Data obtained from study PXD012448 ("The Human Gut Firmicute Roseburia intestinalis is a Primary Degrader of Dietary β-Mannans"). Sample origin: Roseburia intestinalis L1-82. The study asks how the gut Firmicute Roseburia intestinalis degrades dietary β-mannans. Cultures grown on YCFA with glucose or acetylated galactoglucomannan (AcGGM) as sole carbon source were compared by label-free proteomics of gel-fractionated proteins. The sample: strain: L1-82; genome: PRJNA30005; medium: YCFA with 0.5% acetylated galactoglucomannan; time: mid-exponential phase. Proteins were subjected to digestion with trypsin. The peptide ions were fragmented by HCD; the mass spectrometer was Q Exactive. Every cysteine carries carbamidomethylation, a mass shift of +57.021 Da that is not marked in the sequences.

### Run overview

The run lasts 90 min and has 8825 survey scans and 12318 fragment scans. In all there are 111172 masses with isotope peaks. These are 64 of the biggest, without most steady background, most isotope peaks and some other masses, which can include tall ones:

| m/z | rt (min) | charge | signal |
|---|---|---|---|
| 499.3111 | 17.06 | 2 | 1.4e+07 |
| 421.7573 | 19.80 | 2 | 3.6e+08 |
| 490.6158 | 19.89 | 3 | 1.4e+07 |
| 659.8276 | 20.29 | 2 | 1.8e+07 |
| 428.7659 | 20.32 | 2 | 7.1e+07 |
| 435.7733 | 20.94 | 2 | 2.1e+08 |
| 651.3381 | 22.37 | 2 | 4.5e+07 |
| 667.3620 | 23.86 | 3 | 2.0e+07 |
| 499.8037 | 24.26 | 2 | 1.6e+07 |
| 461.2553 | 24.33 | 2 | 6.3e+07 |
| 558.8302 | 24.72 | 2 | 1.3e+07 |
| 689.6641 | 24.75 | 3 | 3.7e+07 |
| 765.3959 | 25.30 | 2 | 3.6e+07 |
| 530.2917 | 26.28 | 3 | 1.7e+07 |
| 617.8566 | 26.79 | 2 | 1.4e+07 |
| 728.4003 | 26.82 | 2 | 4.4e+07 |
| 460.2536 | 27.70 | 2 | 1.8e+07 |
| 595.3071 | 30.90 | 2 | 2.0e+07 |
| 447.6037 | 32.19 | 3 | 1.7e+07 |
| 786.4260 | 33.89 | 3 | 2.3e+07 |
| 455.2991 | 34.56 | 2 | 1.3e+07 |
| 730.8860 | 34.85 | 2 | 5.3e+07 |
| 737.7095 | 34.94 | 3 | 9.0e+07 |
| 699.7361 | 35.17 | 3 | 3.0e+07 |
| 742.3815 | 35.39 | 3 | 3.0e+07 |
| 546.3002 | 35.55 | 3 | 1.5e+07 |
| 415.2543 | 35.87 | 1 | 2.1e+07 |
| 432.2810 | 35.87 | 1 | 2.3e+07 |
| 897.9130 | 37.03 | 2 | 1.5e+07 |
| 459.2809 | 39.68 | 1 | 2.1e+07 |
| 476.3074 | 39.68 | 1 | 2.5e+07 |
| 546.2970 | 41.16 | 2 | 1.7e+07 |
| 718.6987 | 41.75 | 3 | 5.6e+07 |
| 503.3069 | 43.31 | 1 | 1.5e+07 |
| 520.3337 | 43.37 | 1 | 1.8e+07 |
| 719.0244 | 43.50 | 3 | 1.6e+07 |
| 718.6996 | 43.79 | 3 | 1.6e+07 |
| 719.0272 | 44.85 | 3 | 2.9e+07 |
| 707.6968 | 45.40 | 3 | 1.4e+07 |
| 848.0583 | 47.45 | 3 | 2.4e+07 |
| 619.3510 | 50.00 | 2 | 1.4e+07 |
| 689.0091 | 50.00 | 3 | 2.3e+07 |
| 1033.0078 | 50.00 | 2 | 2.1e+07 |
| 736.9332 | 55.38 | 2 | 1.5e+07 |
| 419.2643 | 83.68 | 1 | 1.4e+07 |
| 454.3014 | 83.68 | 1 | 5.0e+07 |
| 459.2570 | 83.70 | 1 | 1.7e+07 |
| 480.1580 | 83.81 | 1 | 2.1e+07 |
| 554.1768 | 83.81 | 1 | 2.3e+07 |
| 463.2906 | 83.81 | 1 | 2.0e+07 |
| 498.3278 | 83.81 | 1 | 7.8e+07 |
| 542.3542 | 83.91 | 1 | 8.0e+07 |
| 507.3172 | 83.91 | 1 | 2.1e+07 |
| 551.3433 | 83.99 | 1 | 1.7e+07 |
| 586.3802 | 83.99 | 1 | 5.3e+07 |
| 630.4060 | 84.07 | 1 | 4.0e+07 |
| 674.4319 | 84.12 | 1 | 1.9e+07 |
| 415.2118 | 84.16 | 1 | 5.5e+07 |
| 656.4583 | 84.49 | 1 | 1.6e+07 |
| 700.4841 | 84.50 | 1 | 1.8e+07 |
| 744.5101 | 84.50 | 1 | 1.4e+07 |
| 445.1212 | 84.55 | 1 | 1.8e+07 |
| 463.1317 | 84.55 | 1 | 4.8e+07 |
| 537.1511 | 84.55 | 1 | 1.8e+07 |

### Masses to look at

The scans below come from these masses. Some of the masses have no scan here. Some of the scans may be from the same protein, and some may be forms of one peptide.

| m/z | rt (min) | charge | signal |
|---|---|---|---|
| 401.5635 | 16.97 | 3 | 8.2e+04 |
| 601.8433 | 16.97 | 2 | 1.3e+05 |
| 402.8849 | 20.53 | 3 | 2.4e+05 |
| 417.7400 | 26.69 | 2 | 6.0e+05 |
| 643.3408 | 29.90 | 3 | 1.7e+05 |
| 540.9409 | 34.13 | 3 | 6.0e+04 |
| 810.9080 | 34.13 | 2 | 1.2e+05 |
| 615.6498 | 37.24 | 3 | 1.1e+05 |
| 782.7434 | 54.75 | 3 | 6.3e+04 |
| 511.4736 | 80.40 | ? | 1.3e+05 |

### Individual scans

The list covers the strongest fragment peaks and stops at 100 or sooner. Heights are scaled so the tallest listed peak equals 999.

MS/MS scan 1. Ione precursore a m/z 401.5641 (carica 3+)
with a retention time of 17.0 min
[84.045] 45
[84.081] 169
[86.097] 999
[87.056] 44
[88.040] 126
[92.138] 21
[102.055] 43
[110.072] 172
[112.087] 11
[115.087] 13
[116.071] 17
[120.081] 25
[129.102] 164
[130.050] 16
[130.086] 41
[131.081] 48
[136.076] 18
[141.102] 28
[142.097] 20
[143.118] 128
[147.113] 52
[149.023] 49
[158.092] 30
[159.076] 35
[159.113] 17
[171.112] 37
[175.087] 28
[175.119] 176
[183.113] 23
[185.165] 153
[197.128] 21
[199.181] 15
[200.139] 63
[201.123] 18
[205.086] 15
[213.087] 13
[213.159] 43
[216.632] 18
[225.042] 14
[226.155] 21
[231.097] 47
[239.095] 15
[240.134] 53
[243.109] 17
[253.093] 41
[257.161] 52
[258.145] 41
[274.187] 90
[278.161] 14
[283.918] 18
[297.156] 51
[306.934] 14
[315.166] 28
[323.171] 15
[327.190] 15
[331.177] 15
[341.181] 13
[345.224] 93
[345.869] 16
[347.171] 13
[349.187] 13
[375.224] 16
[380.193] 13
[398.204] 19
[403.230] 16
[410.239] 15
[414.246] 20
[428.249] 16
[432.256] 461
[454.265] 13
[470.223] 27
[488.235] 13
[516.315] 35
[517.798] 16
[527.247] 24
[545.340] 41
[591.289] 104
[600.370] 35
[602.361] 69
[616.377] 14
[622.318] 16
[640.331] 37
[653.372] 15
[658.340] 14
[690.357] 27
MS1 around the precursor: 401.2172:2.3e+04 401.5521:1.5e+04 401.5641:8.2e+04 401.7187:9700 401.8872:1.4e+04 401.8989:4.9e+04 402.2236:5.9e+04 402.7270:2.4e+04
Best match: EKTEIGISAVR (99%)
Source protein: 4-hydroxy-tetrahydrodipicolinate reductase (dapB, C7GAJ2)
Annotated peaks:
imm(E-H2O)	84.045
imm(K-NH3)	84.081
imm(L/I)	86.097
a1	102.055
imm(R-NH3)	112.087
internal-SA-CO	131.081
internal-IG-CO	143.118
y1-NH3	158.092
internal-SA	159.076
internal-IG	171.112
y1	175.119
internal-IS-H2O	183.113
internal-IS	201.123
internal-TE-H2O	213.087
y4 2+	216.632
internal-TE	231.097
b2-H2O	240.134
y2-NH3	257.161
b2	258.145
y2	274.187
b3-H2O	341.181
y3	345.224
y4-H2O	414.246
y4	432.256
b4-H2O	470.223
b4	488.235
y5	545.340
y6	602.361
b6-H2O	640.331
b6	658.340

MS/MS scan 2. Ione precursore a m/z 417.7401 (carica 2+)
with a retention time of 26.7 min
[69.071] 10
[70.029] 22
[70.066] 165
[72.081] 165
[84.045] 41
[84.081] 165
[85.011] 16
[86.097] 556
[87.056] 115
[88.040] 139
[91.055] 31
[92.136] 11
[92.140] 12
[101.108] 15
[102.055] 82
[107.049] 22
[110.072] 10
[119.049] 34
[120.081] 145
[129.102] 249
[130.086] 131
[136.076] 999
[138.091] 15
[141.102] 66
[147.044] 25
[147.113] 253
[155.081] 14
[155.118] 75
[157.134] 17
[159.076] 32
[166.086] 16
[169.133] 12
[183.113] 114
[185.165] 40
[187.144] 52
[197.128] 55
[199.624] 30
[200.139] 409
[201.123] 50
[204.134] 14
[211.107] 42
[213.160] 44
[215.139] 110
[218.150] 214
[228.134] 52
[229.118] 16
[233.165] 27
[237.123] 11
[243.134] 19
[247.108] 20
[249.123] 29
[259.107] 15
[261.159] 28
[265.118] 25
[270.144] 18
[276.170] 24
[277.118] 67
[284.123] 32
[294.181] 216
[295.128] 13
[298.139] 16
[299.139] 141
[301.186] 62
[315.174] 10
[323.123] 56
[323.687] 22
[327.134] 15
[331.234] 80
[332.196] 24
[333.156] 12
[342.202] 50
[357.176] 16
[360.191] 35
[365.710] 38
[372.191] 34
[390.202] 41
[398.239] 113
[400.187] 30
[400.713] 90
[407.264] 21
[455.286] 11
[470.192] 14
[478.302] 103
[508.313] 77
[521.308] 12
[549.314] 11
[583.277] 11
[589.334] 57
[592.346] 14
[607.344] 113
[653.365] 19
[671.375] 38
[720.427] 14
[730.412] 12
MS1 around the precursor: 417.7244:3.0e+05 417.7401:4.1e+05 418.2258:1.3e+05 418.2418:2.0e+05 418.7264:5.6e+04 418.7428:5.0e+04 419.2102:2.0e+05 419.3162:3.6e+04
Best match: NLEFLAK (99%)
Source protein: 4-O-beta-D-mannosyl-D-glucose phosphorylase (ROSINTL182_05475, C7G6G2)
Annotated peaks:
imm(E-H2O)	84.045
imm(K-NH3)	84.081
imm(L/I)	86.097
a1	87.056
imm(K)	101.108
imm(E)	102.055
imm(F)	120.081
y1-H2O	129.102
y1-NH3	130.086
y1	147.113
a2	200.139
y2-NH3	201.123
b2-NH3	211.107
y2	218.150
b2	228.134
y3	331.234
internal-FLA	332.196
b3	357.176
internal-LEF-H2O	372.191
internal-LEF	390.202
y4	478.302
y5-H2O	589.334
y5	607.344
y6	720.427

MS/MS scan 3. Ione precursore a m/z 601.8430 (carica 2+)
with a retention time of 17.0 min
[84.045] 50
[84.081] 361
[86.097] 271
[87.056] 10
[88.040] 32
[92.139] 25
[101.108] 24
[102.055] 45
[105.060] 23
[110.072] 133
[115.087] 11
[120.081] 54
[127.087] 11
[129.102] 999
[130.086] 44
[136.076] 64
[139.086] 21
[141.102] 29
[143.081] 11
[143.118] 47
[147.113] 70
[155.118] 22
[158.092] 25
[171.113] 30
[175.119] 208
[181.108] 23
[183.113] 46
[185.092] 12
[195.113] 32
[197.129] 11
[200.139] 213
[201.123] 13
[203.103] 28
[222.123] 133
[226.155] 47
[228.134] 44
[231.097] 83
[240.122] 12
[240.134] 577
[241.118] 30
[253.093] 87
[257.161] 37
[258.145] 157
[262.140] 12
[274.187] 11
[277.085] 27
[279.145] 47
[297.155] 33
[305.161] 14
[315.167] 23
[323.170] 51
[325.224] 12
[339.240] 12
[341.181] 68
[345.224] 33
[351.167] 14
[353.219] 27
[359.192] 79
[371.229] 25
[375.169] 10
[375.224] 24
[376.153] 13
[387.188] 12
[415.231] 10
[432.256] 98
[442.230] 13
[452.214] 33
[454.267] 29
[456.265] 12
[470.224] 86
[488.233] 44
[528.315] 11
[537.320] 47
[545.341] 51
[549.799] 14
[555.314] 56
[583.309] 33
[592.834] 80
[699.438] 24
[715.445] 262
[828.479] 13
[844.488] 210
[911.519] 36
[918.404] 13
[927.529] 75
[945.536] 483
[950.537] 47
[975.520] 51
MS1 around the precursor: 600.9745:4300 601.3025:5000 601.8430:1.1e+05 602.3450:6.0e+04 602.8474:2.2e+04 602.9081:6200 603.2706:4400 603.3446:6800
Same neutral mass as scan 1, at another charge and at about the same time. Recurring here: that scan's b2, b4, y1, y2, y3, y4 and y5.
Best match: EKTEIGISAVR (99%)
Source protein: 4-hydroxy-tetrahydrodipicolinate reductase (dapB, C7GAJ2)
Annotated peaks:
imm(E-H2O)	84.045
imm(K-NH3)	84.081
imm(L/I)	86.097
imm(K)	101.108
a1	102.055
internal-IG-CO	143.118
y1-NH3	158.092
internal-IG	171.113
y1	175.119
internal-IS-H2O	183.113
internal-IS	201.123
internal-TE-CO	203.103
internal-TE	231.097
b2-H2O	240.134
b2-NH3	241.118
y2-NH3	257.161
b2	258.145
y2	274.187
b3-H2O	341.181
y3	345.224
b3	359.192
internal-IGIS	371.229
y4-NH3	415.231
y4	432.256
b4-H2O	470.224
b4	488.233
y5-NH3	528.315
y10 2+	537.320
y5	545.341
b5-H2O	583.309
p-H2O 2+	592.834
y7	715.445
y8	844.488
y9-H2O	927.529
y9	945.536

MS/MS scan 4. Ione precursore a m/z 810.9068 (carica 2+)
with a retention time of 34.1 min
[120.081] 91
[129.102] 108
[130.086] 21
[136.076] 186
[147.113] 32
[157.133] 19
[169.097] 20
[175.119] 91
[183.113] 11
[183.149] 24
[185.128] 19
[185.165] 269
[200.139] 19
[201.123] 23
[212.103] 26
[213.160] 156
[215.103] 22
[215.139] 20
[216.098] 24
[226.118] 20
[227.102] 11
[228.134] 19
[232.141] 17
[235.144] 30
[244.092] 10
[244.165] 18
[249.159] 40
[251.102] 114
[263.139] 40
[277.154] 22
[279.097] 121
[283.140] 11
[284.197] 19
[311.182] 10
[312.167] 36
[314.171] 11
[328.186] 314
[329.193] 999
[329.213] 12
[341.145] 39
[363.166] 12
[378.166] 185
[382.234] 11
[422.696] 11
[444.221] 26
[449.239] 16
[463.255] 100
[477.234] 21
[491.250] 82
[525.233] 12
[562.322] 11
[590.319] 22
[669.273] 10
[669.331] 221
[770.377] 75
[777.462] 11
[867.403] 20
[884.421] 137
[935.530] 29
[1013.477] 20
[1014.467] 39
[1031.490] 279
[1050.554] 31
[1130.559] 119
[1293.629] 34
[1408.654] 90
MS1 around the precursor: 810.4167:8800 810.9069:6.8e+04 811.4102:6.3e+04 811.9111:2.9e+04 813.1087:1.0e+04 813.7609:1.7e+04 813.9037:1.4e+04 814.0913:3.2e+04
Best match: LVDYVFNTPQDPGR (99%)
Source protein: 4-O-beta-D-mannosyl-D-glucose phosphorylase (ROSINTL182_05475, C7G6G2)
Annotated peaks:
imm(F)	120.081
imm(Y)	136.076
y1	175.119
a2	185.165
b2	213.160
internal-VD	215.103
internal-NT	216.098
internal-PQ	226.118
y2	232.141
internal-YV-CO	235.144
internal-QD	244.092
internal-DY-CO	251.102
internal-YV	263.139
internal-DY	279.097
y3-H2O	311.182
y3-NH3	312.167
b3	328.186
y3	329.193
internal-PQD	341.145
internal-FNT	363.166
internal-VDY	378.166
y4	444.221
a4	463.255
internal-VDYV	477.234
b4	491.250
internal-DYVF	525.233
a5	562.322
b5	590.319
y6	669.331
y7	770.377
y8-NH3	867.403
y8	884.421
y9-H2O	1013.477
y9-NH3	1014.467
y9	1031.490
y10	1130.559
y11	1293.629
y12	1408.654

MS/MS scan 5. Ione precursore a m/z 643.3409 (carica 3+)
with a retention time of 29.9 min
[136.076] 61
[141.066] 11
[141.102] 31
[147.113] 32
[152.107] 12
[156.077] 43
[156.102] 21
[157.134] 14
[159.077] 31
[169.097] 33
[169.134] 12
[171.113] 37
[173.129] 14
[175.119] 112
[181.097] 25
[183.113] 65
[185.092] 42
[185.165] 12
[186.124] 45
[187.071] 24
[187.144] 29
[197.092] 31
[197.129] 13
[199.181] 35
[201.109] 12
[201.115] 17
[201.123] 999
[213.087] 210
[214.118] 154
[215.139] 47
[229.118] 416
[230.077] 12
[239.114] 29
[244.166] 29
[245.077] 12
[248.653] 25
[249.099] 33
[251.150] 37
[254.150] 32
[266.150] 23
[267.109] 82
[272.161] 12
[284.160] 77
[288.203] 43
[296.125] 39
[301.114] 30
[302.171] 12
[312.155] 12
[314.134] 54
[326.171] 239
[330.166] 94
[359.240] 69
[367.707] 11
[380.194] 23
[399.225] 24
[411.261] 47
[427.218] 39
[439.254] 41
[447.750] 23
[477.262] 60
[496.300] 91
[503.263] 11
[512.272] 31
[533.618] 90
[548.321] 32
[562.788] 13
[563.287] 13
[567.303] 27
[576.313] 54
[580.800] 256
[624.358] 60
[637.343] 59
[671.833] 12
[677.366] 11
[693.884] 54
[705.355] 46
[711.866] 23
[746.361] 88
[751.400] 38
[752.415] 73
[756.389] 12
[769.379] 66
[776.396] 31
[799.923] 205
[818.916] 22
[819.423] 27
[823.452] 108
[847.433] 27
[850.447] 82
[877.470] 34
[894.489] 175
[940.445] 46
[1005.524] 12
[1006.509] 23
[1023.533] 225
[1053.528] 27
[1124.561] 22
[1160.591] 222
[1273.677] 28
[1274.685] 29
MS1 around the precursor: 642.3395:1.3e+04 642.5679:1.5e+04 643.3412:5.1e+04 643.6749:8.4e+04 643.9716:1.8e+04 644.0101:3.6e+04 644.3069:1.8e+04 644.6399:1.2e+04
Best match: no reliable match

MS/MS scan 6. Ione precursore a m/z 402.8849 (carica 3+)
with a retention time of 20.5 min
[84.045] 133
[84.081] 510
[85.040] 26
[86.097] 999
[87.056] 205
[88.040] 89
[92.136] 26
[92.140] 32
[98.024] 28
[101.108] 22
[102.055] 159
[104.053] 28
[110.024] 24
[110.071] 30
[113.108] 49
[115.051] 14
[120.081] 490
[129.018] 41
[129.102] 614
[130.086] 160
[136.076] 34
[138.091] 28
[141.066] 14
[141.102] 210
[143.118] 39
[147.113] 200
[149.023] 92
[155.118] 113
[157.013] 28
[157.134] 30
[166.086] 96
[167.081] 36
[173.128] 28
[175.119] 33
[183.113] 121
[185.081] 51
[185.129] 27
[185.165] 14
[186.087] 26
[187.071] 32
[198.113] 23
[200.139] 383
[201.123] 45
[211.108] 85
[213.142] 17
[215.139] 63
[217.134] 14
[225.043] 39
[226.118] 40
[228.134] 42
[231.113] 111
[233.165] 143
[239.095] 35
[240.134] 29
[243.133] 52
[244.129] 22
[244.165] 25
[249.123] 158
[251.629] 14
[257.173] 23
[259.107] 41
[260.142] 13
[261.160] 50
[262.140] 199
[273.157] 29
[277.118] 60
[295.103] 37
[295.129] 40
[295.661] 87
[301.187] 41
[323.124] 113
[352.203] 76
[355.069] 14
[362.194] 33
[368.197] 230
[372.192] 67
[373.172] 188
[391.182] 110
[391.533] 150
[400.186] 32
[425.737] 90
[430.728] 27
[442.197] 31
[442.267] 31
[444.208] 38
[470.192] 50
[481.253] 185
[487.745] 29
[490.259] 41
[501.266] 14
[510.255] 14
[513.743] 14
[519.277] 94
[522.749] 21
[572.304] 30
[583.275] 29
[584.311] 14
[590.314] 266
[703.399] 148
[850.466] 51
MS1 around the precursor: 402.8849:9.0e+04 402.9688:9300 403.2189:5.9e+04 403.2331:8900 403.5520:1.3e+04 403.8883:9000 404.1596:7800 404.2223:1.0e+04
Compared with scan 2, the neutral mass is about 372.17 Da heavier. Recurring here: that scan's b2 and y1. Moved by the same mass: that scan's y2 to 590.314 (y5 here), y3 to 703.399 (y6 here), y4 to 850.466 (y7 here).
Best match: NLEFLAKEDK (99%)
Source protein: 4-O-beta-D-mannosyl-D-glucose phosphorylase (ROSINTL182_05475, C7G6G2)
Annotated peaks:
imm(E-H2O)	84.045
imm(K-NH3)	84.081
imm(L/I)	86.097
a1	87.056
imm(D)	88.040
imm(K)	101.108
imm(E)	102.055
imm(F)	120.081
y1-H2O	129.102
y1-NH3	130.086
y1	147.113
internal-LA-CO	157.134
internal-LA	185.129
a2	200.139
b2-NH3	211.108
internal-LE-CO	215.139
b2	228.134
internal-FL-CO	233.165
internal-LE	243.133
y2-H2O	244.129
internal-EF-CO	249.123
y4-NH3 2+	251.629
internal-EF-H2O	259.107
y4 2+	260.142
internal-FL	261.160
y2	262.140
internal-EF	277.118
y5 2+	295.661
y6 2+	352.203
y3-H2O	373.172
y3	391.182
y7 2+	425.737
internal-LAKE	442.267
internal-AKED	444.208
y8-H2O 2+	481.253
y8 2+	490.259
y4-H2O	501.266
y4	519.277
y5-H2O	572.304
y5	590.314
y6	703.399
y7	850.466

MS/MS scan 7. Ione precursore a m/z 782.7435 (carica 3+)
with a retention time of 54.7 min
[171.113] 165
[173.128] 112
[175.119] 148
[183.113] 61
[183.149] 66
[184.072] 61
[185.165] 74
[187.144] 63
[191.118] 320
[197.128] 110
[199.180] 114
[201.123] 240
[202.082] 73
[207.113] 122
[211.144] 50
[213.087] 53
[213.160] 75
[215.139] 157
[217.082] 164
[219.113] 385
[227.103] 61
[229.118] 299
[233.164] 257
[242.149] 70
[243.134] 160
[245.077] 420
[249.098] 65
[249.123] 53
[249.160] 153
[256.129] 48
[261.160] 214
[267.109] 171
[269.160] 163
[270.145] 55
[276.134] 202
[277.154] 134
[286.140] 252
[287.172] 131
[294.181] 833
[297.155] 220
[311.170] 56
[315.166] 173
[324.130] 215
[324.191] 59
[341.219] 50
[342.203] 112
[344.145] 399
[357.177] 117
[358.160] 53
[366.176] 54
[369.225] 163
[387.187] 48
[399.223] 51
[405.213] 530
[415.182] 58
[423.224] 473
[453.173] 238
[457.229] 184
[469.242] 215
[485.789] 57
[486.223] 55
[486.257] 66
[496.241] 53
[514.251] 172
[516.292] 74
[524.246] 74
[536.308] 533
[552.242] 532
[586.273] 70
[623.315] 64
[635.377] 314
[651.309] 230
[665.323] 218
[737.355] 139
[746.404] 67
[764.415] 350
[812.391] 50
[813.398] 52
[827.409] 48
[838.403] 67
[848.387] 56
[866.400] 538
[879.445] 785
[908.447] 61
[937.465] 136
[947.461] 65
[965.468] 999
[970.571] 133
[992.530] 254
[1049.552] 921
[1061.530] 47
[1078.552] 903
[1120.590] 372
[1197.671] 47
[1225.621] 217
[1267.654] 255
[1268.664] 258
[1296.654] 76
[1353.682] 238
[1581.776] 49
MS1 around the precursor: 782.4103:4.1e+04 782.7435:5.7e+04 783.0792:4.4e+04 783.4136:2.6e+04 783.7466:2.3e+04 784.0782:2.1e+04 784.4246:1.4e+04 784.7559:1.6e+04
Best match: GGSIVGEHEVIFAGLDEVIEFK selected as M+1 (99%)
Source protein: 4-hydroxy-tetrahydrodipicolinate reductase (dapB, C7GAJ2)
Annotated peaks:
internal-GL	171.113
internal-SI-CO	173.128
internal-SI-H2O	183.113
b3-H2O	184.072
internal-IV-CO	185.165
internal-FA-CO	191.118
internal-SI	201.123
b3	202.082
internal-IV	213.160
internal-IE-CO	215.139
internal-DE-CO	217.082
internal-FA	219.113
internal-EV	229.118
internal-IF-CO	233.164
internal-AGL	242.149
internal-IE	243.134
internal-DE	245.077
internal-EH-H2O	249.098
internal-IF	261.160
internal-EH	267.109
internal-FAG	276.134
y2-NH3	277.154
internal-VGE	286.140
a4	287.172
y2	294.181
b4-H2O	297.155
b4	315.166
internal-GEH	324.130
internal-EVI-H2O	324.191
internal-EVI	342.203
internal-DEV	344.145
internal-AGLD	357.177
internal-LDE	358.160
internal-HEV	366.176
internal-IVGE	399.223
y3-H2O	405.213
internal-GLDE	415.182
y3	423.224
internal-GEHE	453.173
internal-LDEV	457.229
y4	536.308
y5	635.377
b8	737.355
y6-H2O	746.404
y6	764.415
a9	838.403
b9-H2O	848.387
b9	866.400
y7	879.445
b10-H2O	947.461
b10	965.468
y8	992.530
y9	1049.552
b11	1078.552
y10	1120.590
b12	1225.621
y11	1267.654
a13	1268.664
b13	1296.654
b14	1353.682
b16	1581.776

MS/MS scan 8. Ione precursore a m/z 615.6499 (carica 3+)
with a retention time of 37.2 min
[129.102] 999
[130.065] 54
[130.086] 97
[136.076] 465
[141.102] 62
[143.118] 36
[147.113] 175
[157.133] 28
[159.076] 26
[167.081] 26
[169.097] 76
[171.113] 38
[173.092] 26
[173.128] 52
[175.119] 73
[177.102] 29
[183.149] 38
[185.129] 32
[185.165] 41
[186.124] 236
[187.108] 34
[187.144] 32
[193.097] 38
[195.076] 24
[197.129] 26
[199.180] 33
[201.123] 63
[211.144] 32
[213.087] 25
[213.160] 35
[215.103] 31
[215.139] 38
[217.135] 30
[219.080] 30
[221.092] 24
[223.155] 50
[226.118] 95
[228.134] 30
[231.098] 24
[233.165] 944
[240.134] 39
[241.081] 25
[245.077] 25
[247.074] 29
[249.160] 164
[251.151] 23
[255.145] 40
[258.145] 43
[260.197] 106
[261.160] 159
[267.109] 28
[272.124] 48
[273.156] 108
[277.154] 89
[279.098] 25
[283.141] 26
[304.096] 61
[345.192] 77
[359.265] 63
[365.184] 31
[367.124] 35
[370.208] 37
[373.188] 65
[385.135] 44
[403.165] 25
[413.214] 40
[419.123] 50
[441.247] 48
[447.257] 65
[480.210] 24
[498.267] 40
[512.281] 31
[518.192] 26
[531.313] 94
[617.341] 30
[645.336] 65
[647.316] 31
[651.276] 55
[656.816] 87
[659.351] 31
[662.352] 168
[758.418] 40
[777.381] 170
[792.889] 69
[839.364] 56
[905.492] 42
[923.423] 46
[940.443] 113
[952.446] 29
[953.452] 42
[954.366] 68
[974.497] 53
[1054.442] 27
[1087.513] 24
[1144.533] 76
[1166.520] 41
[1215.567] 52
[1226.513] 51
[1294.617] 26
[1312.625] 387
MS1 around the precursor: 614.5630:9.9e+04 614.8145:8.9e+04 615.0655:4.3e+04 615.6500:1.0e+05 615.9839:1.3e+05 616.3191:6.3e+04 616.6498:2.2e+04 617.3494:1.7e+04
Best match: FLSGKPAGFYDMGDVIK (99%)
Source protein: 4-hydroxy-tetrahydrodipicolinate reductase (dapB, C7GAJ2)
Annotated peaks:
y1-H2O	129.102
y1-NH3	130.086
imm(Y)	136.076
internal-PA-CO	141.102
y1	147.113
internal-PA	169.097
internal-LS-CO	173.128
internal-VI-CO	185.165
internal-GK	186.124
internal-DV-CO	187.108
internal-LS	201.123
internal-VI	213.160
internal-DV	215.103
internal-DM-CO	219.080
internal-PAG	226.118
a2	233.165
internal-LSG-H2O	240.134
internal-DM	247.074
internal-SGK-H2O	255.145
internal-LSG	258.145
y2	260.197
b2	261.160
internal-GDV	272.124
internal-SGK	273.156
internal-YD	279.098
internal-DMG	304.096
y3	359.265
internal-SGKP	370.208
internal-PAGF	373.188
internal-MGDV	403.165
internal-DMGD	419.123
y5	531.313
internal-PAGFYD	651.276
y12 2+	656.816
y6	662.352
b8	758.418
y7	777.381
y15 2+	792.889
b9	905.492
y8-NH3	923.423
y8	940.443
y9	1087.513
y10	1144.533
y11	1215.567
y12-H2O	1294.617
y12	1312.625

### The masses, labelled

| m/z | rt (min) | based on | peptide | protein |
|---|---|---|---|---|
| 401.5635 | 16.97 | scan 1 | EKTEIGISAVR | dapB |
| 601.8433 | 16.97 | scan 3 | EKTEIGISAVR | dapB |
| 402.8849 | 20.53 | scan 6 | NLEFLAKEDK | 4-O-beta-D-mannosyl-D-glucose phosphorylase (C7G6G2) |
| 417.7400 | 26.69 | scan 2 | NLEFLAK | 4-O-beta-D-mannosyl-D-glucose phosphorylase (C7G6G2) |
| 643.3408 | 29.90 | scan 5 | unassigned | - |
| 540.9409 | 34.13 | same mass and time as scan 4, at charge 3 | LVDYVFNTPQDPGR | 4-O-beta-D-mannosyl-D-glucose phosphorylase (C7G6G2) |
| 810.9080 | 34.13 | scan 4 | LVDYVFNTPQDPGR | 4-O-beta-D-mannosyl-D-glucose phosphorylase (C7G6G2) |
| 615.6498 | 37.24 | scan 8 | FLSGKPAGFYDMGDVIK | dapB |
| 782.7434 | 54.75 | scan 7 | GGSIVGEHEVIFAGLDEVIEFK selected as M+1 | dapB |
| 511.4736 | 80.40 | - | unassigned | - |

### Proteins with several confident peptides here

- Scans 1, 3, 7 and 8: 3 peptides of 4-hydroxy-tetrahydrodipicolinate reductase (dapB, C7GAJ2). These scans cover residues 204-236 and 255-271 of its 275 residues.
- Scans 2, 4 and 6: 3 peptides of 4-O-beta-D-mannosyl-D-glucose phosphorylase (ROSINTL182_05475, C7G6G2). These scans cover residues 360-373 and 388-397 of its 397 residues.